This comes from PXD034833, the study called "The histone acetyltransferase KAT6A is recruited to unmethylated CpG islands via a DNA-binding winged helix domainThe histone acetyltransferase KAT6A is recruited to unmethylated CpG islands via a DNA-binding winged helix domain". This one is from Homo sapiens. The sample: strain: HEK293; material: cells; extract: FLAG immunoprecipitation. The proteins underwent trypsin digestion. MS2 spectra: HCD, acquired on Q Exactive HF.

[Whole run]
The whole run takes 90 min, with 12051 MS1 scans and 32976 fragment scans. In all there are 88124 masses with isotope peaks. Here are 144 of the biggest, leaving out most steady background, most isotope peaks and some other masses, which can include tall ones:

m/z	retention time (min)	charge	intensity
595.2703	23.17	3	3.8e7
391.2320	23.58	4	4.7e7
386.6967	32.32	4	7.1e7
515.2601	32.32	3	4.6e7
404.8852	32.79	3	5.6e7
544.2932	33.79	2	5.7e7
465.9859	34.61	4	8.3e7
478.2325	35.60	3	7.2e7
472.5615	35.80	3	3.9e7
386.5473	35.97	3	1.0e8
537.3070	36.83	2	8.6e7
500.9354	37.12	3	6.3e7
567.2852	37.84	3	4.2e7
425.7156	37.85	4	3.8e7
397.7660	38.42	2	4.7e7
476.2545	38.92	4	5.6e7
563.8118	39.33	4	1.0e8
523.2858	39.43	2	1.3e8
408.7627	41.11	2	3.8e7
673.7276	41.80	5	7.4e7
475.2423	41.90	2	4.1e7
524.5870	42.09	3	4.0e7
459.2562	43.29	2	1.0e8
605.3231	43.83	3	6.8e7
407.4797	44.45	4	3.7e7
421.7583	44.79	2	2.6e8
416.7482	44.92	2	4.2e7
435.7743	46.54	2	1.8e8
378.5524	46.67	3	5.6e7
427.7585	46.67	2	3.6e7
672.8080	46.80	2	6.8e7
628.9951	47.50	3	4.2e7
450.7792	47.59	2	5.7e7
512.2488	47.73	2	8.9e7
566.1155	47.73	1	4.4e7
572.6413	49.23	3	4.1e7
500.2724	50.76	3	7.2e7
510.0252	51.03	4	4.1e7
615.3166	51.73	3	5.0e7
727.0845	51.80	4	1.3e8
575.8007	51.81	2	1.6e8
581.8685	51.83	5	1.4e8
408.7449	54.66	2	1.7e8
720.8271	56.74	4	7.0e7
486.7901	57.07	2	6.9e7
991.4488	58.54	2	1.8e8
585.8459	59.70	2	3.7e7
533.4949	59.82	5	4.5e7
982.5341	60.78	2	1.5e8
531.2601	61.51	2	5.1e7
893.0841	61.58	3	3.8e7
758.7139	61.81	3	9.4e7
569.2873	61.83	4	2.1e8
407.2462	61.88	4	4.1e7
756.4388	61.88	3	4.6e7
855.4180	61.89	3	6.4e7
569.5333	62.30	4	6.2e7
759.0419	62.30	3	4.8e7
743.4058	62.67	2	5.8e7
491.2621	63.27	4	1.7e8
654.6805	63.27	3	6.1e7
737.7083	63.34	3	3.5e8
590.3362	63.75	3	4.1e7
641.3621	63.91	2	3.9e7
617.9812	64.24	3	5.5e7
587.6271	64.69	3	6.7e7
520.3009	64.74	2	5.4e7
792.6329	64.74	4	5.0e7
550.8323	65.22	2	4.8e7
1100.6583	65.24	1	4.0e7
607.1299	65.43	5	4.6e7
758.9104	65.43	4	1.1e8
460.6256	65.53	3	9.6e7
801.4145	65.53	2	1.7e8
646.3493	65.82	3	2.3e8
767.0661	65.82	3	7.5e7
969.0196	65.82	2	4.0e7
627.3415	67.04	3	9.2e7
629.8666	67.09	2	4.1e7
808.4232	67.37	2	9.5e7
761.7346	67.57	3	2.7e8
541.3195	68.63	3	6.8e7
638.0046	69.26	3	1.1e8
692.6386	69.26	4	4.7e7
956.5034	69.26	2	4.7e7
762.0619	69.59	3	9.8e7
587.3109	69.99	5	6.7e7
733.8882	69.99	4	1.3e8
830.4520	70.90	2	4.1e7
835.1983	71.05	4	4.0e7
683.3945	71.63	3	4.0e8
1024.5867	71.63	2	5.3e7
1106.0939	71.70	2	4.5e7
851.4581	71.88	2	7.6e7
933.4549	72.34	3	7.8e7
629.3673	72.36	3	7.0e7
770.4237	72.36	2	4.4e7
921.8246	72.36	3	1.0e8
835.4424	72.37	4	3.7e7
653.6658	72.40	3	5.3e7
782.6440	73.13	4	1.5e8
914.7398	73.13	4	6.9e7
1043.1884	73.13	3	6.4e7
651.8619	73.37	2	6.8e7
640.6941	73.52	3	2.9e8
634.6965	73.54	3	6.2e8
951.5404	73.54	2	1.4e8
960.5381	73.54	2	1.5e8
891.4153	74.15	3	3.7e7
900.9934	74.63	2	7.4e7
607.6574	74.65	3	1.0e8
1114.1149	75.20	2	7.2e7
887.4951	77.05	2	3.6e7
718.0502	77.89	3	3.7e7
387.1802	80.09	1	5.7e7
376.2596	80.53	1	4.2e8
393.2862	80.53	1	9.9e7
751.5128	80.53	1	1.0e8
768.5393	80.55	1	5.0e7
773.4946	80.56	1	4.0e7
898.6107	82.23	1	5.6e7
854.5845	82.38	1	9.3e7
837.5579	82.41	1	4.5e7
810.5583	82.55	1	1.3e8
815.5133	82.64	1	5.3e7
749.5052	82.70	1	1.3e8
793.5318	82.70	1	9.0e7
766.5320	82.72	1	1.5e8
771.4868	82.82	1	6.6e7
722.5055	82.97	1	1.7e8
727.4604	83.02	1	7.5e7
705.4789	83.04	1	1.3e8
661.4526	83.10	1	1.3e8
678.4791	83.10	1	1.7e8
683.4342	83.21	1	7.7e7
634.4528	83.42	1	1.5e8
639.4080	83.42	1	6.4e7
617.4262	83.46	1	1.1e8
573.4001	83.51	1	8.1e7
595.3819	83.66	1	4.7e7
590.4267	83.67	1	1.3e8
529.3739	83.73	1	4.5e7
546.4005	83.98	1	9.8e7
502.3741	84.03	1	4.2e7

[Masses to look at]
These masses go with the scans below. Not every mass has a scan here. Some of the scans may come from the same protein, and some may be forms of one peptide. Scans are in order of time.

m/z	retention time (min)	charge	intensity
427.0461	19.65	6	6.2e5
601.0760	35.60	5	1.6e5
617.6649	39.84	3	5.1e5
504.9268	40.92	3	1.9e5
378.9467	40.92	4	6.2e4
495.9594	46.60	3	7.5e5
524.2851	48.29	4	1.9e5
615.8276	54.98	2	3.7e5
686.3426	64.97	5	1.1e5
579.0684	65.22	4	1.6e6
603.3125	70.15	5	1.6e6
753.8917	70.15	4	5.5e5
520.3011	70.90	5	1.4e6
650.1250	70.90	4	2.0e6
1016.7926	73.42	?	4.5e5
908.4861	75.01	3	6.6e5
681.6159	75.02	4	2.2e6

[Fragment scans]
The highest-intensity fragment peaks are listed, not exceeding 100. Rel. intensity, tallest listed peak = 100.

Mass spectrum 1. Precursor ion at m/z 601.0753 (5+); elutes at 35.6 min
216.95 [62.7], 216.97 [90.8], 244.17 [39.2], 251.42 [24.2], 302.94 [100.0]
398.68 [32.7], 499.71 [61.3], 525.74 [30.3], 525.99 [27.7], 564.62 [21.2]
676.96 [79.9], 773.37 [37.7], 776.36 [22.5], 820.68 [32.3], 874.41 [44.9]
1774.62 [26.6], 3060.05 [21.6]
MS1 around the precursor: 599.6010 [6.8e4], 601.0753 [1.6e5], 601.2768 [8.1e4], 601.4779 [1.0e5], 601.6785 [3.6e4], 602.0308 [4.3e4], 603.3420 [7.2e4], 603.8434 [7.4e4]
Candidate peptides:
1. SRHHYDSDEKSETRENGVTDDLDAPK (0.60)
Protein: ATP-dependent RNA helicase DDX50 (DDX50, Q9BQ39), if the peptide is right
Ions assigned: 676.96 = b17^3; 499.71 = b8^2; 874.41 = y8; 244.17 = y2; 773.37 = y7; 398.68 = b6^2

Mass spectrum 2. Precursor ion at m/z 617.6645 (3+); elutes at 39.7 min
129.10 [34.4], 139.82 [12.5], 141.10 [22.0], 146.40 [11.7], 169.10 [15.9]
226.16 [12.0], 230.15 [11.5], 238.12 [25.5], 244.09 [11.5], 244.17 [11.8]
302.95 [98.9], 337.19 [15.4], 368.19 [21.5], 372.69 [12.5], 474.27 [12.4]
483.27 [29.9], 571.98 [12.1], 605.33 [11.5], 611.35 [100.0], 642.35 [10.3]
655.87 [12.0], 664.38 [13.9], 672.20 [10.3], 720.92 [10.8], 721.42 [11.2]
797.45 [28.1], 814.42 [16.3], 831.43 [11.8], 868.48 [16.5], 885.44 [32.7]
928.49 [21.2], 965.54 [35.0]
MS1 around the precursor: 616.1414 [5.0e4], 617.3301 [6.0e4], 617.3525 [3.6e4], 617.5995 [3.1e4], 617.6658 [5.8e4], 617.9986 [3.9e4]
Candidate peptides: no peptide assigned

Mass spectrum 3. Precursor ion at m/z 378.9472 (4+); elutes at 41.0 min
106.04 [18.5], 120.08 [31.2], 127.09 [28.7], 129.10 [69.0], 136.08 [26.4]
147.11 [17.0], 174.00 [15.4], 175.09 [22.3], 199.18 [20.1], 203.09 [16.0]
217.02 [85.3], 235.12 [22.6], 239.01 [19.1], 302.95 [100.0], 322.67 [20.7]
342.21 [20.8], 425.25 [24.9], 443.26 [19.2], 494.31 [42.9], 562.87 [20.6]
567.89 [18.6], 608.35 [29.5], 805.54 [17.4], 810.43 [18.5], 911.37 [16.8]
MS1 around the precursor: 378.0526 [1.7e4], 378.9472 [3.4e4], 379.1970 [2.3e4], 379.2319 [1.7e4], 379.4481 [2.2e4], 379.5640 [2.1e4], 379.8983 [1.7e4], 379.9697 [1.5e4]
Candidate peptides:
1. KNVTEMAMNPHIK (0.99)
Protein: ATP-dependent RNA helicase DDX50 (DDX50, Q9BQ39)
Ions assigned: 129.10 = y1-H2O; 494.31 = y4; 608.35 = y5; 425.25 = b4-H2O; 342.21 = b3; 443.26 = b4; 810.43 = y7; 147.11 = y1

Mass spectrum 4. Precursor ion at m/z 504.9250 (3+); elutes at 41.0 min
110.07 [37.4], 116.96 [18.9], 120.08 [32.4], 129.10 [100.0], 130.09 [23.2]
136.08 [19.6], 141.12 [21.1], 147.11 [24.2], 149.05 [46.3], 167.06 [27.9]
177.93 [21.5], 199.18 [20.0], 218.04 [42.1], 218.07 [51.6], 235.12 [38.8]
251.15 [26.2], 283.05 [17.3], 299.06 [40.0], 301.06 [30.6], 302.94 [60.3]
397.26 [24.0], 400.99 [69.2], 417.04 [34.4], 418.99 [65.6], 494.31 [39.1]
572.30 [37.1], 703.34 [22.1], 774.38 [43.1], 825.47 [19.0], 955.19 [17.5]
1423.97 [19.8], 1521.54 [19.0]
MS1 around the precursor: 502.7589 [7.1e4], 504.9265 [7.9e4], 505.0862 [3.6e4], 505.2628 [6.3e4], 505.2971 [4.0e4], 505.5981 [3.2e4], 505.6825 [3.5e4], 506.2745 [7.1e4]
Candidate peptides:
1. KNVTEMAMNPHIK (0.99)
Protein: ATP-dependent RNA helicase DDX50 (DDX50, Q9BQ39)
Ions assigned: 129.10 = y1-H2O; 774.38 = b7; 494.31 = y4; 110.07 = imm H; 572.30 = b5; 147.11 = y1; 397.26 = y3; 130.09 = y1-NH3; 703.34 = b6

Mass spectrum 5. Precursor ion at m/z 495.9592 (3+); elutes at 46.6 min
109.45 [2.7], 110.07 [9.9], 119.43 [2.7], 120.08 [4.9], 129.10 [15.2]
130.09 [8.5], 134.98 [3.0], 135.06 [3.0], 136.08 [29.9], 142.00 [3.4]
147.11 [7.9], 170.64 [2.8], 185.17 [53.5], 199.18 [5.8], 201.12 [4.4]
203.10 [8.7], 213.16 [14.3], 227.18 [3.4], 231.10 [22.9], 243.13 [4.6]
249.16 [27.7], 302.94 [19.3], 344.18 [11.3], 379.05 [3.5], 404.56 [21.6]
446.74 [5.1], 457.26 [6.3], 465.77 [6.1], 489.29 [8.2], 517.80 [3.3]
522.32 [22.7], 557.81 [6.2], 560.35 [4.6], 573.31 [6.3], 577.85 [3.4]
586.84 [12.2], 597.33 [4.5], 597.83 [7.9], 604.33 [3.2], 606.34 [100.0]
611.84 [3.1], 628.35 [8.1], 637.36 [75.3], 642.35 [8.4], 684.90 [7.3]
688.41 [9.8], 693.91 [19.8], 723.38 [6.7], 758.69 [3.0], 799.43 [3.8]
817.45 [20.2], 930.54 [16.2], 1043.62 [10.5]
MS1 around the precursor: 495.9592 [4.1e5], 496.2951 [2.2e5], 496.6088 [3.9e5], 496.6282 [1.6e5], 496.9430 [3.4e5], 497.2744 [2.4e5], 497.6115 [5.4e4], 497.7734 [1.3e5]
Candidate peptides:
1. VLTELLEQERKK (0.99)
Protein: Treacle protein (TCOF1, Q13428)
Ions assigned: 606.34 = b10^2; 637.36 = y10^2; 185.17 = a2; 231.10 = int TE; 522.32 = y8^2; 817.45 = y6; 693.91 = y11^2; 930.54 = y7; 129.10 = y1-H2O; 213.16 = b2; 586.84 = y9^2; 344.18 = int LTE; 1043.62 = y8; 688.41 = y5; 203.10 = int TE-CO; 130.09 = y1-NH3; 628.35 = y10-H2O^2; 147.11 = y1; 597.83 = b10-NH3^2; 684.90 = y11-H2O^2; 457.26 = y7-NH3^2; 465.77 = y7^2; 199.18 = int LL-CO; 243.13 = int EL; 560.35 = y4; 597.33 = b10-H2O^2; 227.18 = int LL

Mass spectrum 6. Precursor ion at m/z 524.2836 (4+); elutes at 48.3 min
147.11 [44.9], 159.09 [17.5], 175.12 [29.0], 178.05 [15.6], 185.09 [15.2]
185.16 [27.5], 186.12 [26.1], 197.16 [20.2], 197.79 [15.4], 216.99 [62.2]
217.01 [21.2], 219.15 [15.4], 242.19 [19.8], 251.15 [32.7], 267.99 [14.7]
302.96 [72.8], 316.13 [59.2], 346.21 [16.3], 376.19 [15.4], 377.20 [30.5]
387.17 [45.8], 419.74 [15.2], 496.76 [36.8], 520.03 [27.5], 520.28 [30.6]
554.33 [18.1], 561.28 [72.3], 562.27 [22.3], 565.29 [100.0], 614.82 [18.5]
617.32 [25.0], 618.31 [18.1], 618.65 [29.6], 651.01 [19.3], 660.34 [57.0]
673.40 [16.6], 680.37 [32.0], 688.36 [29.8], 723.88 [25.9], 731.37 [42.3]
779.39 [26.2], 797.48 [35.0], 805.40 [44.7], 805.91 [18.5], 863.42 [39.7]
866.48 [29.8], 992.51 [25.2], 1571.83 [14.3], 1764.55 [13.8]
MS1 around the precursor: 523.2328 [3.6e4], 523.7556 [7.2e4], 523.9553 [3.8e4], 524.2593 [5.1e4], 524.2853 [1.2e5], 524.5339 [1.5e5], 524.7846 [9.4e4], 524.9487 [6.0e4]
Candidate peptides:
1. KLKDYAFVHFEDRGAAVK (0.90)
Protein: Heterogeneous nuclear ribonucleoprotein R (HNRNPR, O43390)
Ions assigned: 565.29 = y10^2; 147.11 = y1; 805.40 = y14^2; 496.76 = y9^2; 520.28 = int LKDY; 377.20 = y10^3; 866.48 = b7; 688.36 = y12^2; 618.65 = y16^3 M+1; 520.03 = p-NH3^4; 723.88 = y13^2; 992.51 = y9; 242.19 = b2; 614.82 = y11^2; 618.31 = y16^3

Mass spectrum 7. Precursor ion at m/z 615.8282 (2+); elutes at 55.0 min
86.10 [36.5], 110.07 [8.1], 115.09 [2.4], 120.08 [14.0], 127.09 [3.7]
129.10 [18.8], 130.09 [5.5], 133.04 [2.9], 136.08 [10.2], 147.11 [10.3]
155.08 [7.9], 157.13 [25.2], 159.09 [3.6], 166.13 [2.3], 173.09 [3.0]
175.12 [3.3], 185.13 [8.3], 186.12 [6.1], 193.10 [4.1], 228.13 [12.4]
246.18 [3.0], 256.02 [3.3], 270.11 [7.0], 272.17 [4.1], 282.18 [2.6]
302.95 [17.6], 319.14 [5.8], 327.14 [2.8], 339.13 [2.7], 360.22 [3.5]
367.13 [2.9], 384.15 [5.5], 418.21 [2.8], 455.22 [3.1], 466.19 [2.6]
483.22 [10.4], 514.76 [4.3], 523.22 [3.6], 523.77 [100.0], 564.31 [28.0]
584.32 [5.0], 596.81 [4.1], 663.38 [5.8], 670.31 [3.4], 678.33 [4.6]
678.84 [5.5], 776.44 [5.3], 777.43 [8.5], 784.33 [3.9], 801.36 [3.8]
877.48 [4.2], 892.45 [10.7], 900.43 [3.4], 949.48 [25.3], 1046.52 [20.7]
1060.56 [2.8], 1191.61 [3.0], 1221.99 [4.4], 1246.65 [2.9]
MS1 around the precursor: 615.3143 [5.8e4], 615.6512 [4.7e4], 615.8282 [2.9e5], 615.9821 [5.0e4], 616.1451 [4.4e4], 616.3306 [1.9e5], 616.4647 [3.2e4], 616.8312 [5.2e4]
Candidate peptides:
1. LAPGEK[+42.0106]AAFER (0.30)
Protein: Zinc finger HIT domain-containing protein 2 (ZNHIT2, Q9UHR6), if the peptide is right
Ions assigned: 523.77 = y9^2; 86.10 = imm L/I; 949.48 = y8; 157.13 = a2; 1046.52 = y9; 120.08 = imm F; 892.45 = y7; 185.13 = b2; 155.08 = int PG; 514.76 = y9-H2O^2; 127.09 = int PG-CO; 175.12 = y1; 282.18 = b3

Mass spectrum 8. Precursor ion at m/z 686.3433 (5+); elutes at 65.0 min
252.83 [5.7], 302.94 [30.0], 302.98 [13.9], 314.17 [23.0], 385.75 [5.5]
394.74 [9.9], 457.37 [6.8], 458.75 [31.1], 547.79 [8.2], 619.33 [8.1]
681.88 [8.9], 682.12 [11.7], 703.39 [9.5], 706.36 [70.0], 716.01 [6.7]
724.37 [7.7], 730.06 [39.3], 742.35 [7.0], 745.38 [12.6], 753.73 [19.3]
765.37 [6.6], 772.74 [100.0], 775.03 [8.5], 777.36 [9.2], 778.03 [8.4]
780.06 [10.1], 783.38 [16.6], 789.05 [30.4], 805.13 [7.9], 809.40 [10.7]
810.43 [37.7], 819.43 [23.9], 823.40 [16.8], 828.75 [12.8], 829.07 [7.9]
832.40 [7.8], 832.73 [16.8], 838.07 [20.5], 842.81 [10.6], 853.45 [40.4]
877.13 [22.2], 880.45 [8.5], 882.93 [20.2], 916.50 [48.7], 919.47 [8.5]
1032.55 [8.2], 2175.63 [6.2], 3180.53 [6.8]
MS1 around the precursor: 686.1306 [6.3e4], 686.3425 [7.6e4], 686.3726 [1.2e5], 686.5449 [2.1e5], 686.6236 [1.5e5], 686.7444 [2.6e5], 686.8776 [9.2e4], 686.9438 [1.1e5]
Candidate peptides:
1. SSDNKLEETLTREQKEGAFSNFPISEETIK (0.60)
Protein: ATP-dependent RNA helicase DDX50 (DDX50, Q9BQ39), if the peptide is right
Ions assigned: 706.36 = y6; 916.50 = y8; 458.75 = y8^2; 789.05 = b21^3; 819.43 = y7; 838.07 = b22^3; 880.45 = b15^2; 619.33 = y5

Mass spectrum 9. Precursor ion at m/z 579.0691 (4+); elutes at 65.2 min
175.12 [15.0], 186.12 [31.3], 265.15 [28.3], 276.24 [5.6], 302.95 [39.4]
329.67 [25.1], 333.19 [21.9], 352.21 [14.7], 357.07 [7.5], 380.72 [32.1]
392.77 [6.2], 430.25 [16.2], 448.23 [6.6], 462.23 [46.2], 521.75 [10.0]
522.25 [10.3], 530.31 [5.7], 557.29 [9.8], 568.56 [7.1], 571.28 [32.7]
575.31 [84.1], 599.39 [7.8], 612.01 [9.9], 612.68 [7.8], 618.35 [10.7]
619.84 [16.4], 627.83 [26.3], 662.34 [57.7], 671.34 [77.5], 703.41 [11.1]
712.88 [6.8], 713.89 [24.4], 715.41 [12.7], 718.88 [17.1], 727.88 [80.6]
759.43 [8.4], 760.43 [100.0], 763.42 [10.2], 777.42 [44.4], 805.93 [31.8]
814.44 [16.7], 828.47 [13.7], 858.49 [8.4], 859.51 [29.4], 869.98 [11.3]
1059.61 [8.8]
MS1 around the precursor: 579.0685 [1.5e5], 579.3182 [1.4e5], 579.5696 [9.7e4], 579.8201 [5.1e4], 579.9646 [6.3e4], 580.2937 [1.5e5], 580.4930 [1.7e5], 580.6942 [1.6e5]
Candidate peptides:
1. TRRDEPTGEVLSLVGKLEGTR (0.99)
Protein: U5 small nuclear ribonucleoprotein 200 kDa helicase (SNRNP200, O75643)
Ions assigned: 760.43 = y7; 575.31 = y5; 727.88 = b13^2; 671.34 = b12^2; 662.34 = b12-H2O^2; 462.23 = y4; 777.42 = b14^2; 571.28 = b10^2; 380.72 = y7^2; 805.93 = b15^2; 186.12 = int GK; 859.51 = y8; 265.15 = b4^2; 627.83 = b11^2; 329.67 = b5^2; 333.19 = y3; 718.88 = b13-H2O^2; 430.25 = y8^2; 175.12 = y1; 352.21 = y6^2; 828.47 = y16^2; 869.98 = b16^2; 703.41 = y6; 522.25 = b9^2 M+1; 521.75 = b9^2; 1059.61 = y10; 530.31 = y10^2

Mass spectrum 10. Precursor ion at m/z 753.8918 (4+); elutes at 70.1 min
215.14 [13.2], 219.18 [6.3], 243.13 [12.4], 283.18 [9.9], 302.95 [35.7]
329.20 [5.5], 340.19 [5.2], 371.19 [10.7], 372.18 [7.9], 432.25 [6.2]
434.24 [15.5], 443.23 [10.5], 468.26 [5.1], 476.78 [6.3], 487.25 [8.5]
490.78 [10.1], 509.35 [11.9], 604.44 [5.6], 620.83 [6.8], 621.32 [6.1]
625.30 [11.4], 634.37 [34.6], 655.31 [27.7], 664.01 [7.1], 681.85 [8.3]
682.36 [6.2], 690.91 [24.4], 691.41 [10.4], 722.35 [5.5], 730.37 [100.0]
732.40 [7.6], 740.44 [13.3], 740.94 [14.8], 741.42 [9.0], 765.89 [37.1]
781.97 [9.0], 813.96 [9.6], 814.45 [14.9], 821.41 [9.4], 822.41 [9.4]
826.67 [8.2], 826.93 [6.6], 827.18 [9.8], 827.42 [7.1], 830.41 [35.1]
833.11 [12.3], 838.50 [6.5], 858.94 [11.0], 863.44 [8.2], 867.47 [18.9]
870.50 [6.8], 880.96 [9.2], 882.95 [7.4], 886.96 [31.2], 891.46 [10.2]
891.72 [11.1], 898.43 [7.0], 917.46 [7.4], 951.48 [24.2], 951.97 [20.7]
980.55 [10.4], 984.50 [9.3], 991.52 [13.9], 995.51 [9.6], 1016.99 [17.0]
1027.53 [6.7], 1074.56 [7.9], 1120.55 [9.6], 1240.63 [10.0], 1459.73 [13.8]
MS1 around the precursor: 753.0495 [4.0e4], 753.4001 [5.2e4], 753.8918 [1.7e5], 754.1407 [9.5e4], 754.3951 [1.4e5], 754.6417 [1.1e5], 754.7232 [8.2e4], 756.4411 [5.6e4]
Candidate peptides:
1. PGKLLWGDIMELEAPLEESESQKKER (0.99)
Protein: ATP-dependent RNA helicase DDX50 (DDX50, Q9BQ39)
Ions assigned: 730.37 = y12^2; 765.89 = y13^2; 830.41 = y14^2; 886.96 = y15^2; 951.48 = y16^2; 867.47 = b8; 1016.99 = y17^2; 434.24 = b8^2; 991.52 = y8; 1459.73 = y12; 215.14 = int EL-CO; 243.13 = int EL; 509.35 = b5; 625.30 = y10^2; 980.55 = b9; 490.78 = b9^2; 1240.63 = b11; 283.18 = b3; 1120.55 = y9; 821.41 = y14-H2O^2; 487.25 = y12^3; 681.85 = y11^2; 620.83 = b11^2; 432.25 = y3; 340.19 = int PLE

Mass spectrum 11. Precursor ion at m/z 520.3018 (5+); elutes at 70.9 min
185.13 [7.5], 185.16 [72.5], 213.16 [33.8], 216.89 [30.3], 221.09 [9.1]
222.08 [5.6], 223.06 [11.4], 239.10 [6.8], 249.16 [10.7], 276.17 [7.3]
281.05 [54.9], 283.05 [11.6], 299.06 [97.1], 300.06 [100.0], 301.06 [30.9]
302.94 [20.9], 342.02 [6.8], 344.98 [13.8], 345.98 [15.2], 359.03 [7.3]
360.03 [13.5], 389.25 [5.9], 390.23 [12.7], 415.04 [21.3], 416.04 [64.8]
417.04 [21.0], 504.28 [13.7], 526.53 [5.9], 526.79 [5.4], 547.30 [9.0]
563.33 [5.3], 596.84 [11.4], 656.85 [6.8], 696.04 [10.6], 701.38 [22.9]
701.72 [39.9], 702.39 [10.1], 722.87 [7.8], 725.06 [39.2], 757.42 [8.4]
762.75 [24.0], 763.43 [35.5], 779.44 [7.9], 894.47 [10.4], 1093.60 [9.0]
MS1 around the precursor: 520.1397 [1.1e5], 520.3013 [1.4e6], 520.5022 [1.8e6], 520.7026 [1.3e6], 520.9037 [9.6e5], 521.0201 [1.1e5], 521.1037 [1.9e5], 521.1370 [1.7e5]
Candidate peptides:
1. VLVLAPTRELANQVAKDFKDITR (0.99)
Protein: ATP-dependent RNA helicase DDX50 (DDX50, Q9BQ39)
Ions assigned: 185.16 = a2; 701.72 = y18^3 M+1; 725.06 = y19^3; 213.16 = b2; 762.75 = y20^3; 701.38 = y18^3; 504.28 = y4; 390.23 = y6^2; 596.84 = y10^2; 894.47 = y7; 547.30 = y9^2; 1093.60 = y9; 779.44 = y6; 276.17 = y2; 389.25 = y3

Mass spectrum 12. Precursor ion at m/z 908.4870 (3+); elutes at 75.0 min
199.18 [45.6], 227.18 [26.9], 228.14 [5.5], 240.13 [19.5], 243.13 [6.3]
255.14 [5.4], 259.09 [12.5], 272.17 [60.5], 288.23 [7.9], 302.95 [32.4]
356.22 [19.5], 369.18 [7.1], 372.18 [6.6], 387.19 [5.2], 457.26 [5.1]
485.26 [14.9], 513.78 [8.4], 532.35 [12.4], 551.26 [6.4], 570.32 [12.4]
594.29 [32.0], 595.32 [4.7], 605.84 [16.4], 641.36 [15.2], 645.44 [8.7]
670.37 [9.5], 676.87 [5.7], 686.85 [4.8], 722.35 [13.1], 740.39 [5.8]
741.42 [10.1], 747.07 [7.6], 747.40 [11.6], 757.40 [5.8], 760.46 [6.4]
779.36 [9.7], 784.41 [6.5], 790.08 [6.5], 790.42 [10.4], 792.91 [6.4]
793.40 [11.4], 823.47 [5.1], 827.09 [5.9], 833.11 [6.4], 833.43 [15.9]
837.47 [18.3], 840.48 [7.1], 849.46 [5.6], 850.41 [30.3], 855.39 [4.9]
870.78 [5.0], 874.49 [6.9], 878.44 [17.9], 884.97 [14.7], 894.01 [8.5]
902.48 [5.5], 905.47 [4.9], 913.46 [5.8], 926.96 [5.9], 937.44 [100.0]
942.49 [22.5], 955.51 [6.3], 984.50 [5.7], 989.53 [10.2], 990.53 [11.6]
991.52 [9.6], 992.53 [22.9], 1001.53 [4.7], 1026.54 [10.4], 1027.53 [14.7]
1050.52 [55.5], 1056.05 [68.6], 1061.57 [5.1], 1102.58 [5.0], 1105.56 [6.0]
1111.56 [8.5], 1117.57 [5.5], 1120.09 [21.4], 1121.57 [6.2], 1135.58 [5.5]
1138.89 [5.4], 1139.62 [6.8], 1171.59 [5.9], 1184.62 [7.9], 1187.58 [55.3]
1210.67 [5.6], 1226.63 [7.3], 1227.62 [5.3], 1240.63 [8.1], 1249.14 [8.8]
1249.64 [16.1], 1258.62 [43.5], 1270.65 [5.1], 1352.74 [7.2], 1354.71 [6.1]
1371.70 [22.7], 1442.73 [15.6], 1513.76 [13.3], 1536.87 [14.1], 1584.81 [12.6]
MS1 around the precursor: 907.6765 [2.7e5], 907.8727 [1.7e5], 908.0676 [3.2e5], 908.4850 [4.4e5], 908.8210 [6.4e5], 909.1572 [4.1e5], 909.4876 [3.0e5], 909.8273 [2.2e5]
Candidate peptides:
1. LIEEKGAVDALAAALAHISGASSFEPR (0.99)
Protein: ATP-dependent RNA helicase DDX50 (DDX50, Q9BQ39)
Ions assigned: 937.44 = y9; 1056.05 = y22^2; 272.17 = y2; 1050.52 = y10; 1187.58 = y11; 199.18 = a2; 1258.62 = y12; 594.29 = y11^2; 850.41 = y8; 227.18 = b2; 992.53 = b21-H2O^2; 1371.70 = y13; 942.49 = y19^2; 1120.09 = y23^2; 356.22 = b3; 837.47 = b17^2; 605.84 = b12^2; 1249.64 = y25^2 M+1; 1442.73 = y14; 641.36 = b13^2; 485.26 = b4; 1027.53 = y21^2; 884.97 = y18^2; 1536.87 = b16; 1513.76 = y15; 722.35 = y6; 1584.81 = y16; 259.09 = int EE; 570.32 = b11^2; 793.40 = y7; 1026.54 = b10; 741.42 = b7; 670.37 = b6; 1249.14 = y25^2; 894.01 = b18^2; 1111.56 = y23-NH3^2; 513.78 = b10^2; 1240.63 = y12-H2O; 1184.62 = y24^2; 1226.63 = b25^2; 1352.74 = b14; 840.48 = b8; 369.18 = int EEK-H2O; 1139.62 = b11; 372.18 = int IEE; 790.08 = y24^3; 792.91 = y16^2; 243.13 = int IE; 955.51 = b9; 757.40 = y15^2; 676.87 = b14^2; 849.46 = y17^2; 1210.67 = b12; 902.48 = p-H2O^3; 228.14 = int GAV; 255.14 = y2-NH3; 387.19 = int EEK; 823.47 = b8-NH3; 457.26 = a4

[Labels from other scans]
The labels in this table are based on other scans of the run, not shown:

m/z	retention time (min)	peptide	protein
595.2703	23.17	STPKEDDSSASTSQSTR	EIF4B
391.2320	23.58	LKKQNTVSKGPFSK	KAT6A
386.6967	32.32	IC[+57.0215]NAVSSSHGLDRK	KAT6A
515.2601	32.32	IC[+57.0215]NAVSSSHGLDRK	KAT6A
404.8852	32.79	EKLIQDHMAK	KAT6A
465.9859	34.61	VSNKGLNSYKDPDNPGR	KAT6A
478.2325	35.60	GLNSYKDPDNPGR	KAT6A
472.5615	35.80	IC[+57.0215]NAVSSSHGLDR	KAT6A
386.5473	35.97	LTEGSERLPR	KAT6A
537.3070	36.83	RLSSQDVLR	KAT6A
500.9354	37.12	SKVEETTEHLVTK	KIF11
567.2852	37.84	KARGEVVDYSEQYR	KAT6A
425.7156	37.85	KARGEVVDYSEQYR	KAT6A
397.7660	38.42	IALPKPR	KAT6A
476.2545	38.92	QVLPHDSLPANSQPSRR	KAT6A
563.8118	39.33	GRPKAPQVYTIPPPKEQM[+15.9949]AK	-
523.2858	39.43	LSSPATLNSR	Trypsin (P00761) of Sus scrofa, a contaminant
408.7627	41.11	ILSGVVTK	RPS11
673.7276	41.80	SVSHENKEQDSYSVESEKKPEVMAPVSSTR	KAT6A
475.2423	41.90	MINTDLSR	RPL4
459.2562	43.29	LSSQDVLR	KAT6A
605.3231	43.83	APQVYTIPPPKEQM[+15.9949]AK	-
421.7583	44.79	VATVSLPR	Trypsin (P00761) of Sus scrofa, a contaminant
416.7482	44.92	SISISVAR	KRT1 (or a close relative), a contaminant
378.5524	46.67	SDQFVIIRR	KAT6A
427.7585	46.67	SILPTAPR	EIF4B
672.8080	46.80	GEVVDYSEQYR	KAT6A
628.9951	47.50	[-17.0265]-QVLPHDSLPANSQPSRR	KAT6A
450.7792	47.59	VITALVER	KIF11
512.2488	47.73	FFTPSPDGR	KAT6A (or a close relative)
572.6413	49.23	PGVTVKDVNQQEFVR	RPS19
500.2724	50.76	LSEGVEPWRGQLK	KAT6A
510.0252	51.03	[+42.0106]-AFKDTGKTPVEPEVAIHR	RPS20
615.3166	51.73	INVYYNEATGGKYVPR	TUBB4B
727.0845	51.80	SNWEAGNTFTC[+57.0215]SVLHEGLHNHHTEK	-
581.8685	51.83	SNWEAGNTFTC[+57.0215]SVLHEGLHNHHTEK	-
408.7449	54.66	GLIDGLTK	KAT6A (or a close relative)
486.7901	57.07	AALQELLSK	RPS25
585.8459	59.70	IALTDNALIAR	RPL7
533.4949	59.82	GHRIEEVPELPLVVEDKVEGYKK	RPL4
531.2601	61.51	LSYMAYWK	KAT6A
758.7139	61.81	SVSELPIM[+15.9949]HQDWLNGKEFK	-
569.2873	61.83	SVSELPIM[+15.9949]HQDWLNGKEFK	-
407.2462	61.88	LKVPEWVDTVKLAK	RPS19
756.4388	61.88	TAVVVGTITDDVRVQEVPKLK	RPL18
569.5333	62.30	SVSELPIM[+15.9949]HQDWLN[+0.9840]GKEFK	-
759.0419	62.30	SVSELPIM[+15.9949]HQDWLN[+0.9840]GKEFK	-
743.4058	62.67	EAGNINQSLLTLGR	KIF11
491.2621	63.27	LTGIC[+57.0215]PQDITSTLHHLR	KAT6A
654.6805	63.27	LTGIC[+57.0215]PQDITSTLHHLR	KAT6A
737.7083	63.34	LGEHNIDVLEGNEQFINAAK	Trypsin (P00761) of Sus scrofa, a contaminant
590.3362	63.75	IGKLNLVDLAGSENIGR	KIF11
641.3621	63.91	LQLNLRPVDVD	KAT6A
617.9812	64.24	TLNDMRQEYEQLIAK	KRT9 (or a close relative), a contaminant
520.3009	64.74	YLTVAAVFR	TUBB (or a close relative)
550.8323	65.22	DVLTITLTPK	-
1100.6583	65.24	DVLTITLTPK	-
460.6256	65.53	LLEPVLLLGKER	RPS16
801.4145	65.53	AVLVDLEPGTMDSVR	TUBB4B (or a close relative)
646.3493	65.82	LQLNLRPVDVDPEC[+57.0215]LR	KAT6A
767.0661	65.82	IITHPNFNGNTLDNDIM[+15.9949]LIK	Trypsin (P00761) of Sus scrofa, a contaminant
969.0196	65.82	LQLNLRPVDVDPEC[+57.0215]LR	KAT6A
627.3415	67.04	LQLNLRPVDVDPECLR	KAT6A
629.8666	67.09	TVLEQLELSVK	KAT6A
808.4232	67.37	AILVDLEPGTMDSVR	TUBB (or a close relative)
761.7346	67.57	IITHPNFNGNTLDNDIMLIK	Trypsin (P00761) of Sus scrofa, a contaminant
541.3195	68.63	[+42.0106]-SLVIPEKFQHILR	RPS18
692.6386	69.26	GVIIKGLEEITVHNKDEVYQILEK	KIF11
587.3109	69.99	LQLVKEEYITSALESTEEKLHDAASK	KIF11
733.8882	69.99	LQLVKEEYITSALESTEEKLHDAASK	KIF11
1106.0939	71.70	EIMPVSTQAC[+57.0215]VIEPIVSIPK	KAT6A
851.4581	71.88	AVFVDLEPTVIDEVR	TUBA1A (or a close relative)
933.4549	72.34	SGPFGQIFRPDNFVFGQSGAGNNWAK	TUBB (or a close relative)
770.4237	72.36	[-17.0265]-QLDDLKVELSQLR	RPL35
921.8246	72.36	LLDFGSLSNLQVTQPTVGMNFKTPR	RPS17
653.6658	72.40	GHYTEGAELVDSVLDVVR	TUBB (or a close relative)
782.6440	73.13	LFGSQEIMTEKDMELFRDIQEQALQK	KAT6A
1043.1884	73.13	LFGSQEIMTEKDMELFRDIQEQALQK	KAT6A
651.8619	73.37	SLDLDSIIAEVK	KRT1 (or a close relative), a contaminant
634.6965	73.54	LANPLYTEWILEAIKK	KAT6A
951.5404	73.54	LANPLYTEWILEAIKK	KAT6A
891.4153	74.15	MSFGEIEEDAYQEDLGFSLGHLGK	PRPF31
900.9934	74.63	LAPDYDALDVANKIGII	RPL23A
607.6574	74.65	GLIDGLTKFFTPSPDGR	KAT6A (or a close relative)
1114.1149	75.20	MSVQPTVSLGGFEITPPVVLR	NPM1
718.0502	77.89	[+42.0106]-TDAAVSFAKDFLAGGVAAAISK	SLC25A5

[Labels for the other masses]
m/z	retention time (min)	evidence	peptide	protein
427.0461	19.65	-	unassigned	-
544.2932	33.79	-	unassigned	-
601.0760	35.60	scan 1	SRHHYDSDEKSETRENGVTDDLDAPK (uncertain)	DDX50, if the peptide is right
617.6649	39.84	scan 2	unassigned	-
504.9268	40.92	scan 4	KNVTEMAMNPHIK	DDX50
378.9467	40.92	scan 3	KNVTEMAMNPHIK	DDX50
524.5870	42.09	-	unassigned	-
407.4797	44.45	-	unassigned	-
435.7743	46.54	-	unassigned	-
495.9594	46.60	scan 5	VLTELLEQERKK	TCOF1
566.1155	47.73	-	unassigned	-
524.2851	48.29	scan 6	KLKDYAFVHFEDRGAAVK	HNRNPR
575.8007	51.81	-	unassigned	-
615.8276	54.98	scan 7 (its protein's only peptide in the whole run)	LAPGEK[+42.0106]AAFER (only a guess)	ZNHIT2, if the peptide is right (rests on one peptide)
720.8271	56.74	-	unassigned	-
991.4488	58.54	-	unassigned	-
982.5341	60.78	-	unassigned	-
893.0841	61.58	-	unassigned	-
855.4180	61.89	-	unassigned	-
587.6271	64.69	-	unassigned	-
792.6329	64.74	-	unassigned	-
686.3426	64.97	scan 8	SSDNKLEETLTREQKEGAFSNFPISEETIK (uncertain)	DDX50, if the peptide is right
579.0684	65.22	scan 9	TRRDEPTGEVLSLVGKLEGTR	SNRNP200
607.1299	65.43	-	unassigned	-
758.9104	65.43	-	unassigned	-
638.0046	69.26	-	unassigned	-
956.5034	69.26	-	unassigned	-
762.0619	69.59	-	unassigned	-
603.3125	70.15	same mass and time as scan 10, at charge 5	PGKLLWGDIMELEAPLEESESQKKER	DDX50
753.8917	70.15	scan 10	PGKLLWGDIMELEAPLEESESQKKER	DDX50
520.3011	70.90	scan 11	VLVLAPTRELANQVAKDFKDITR	DDX50
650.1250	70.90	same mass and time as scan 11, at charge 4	VLVLAPTRELANQVAKDFKDITR	DDX50
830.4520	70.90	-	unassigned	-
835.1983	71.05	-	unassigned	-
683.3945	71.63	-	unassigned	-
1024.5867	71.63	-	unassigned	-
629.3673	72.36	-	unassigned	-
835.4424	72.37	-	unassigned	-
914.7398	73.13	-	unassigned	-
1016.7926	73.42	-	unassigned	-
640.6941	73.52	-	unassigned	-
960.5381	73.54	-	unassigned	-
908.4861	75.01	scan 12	LIEEKGAVDALAAALAHISGASSFEPR	DDX50
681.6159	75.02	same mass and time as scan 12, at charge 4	LIEEKGAVDALAAALAHISGASSFEPR	DDX50
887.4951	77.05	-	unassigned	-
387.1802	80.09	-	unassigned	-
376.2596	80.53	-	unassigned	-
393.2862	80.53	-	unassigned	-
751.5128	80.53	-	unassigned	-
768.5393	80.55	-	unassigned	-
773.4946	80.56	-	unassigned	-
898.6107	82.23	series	probably a PEG-type polymer or detergent, one of a series with steps of C2H4O	-
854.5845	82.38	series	probably a PEG-type polymer or detergent, one of a series with steps of C2H4O	-
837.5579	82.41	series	probably a PEG-type polymer or detergent, one of a series with steps of C2H4O	-
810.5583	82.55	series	probably a PEG-type polymer or detergent, one of a series with steps of C2H4O	-
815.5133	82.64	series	probably a PEG-type polymer or detergent, one of a series with steps of C2H4O	-
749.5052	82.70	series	probably a PEG-type polymer or detergent, one of a series with steps of C2H4O	-
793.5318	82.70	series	probably a PEG-type polymer or detergent, one of a series with steps of C2H4O	-
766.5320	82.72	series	probably a PEG-type polymer or detergent, one of a series with steps of C2H4O	-
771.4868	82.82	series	probably a PEG-type polymer or detergent, one of a series with steps of C2H4O	-
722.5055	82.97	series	probably a PEG-type polymer or detergent, one of a series with steps of C2H4O	-
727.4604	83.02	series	probably a PEG-type polymer or detergent, one of a series with steps of C2H4O	-
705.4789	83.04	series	probably a PEG-type polymer or detergent, one of a series with steps of C2H4O	-
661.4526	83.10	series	probably a PEG-type polymer or detergent, one of a series with steps of C2H4O	-
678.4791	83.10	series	probably a PEG-type polymer or detergent, one of a series with steps of C2H4O	-
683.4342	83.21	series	probably a PEG-type polymer or detergent, one of a series with steps of C2H4O	-
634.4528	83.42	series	probably a PEG-type polymer or detergent, one of a series with steps of C2H4O	-
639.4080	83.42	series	probably a PEG-type polymer or detergent, one of a series with steps of C2H4O	-
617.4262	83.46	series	probably a PEG-type polymer or detergent, one of a series with steps of C2H4O	-
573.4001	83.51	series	probably a PEG-type polymer or detergent, one of a series with steps of C2H4O	-
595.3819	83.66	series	probably a PEG-type polymer or detergent, one of a series with steps of C2H4O	-
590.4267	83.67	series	probably a PEG-type polymer or detergent, one of a series with steps of C2H4O	-
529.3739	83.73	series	probably a PEG-type polymer or detergent, one of a series with steps of C2H4O	-
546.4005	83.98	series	probably a PEG-type polymer or detergent, one of a series with steps of C2H4O	-
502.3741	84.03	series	probably a PEG-type polymer or detergent, one of a series with steps of C2H4O	-

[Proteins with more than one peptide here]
- Scans 3, 4, 10, 11 and 12: 4 peptides of ATP-dependent RNA helicase DDX50 (DDX50, Q9BQ39). These scans cover residues 2-27, 214-236, 400-412 and 552-578 of its 737 residues. Scans 1 and 8 may belong here too.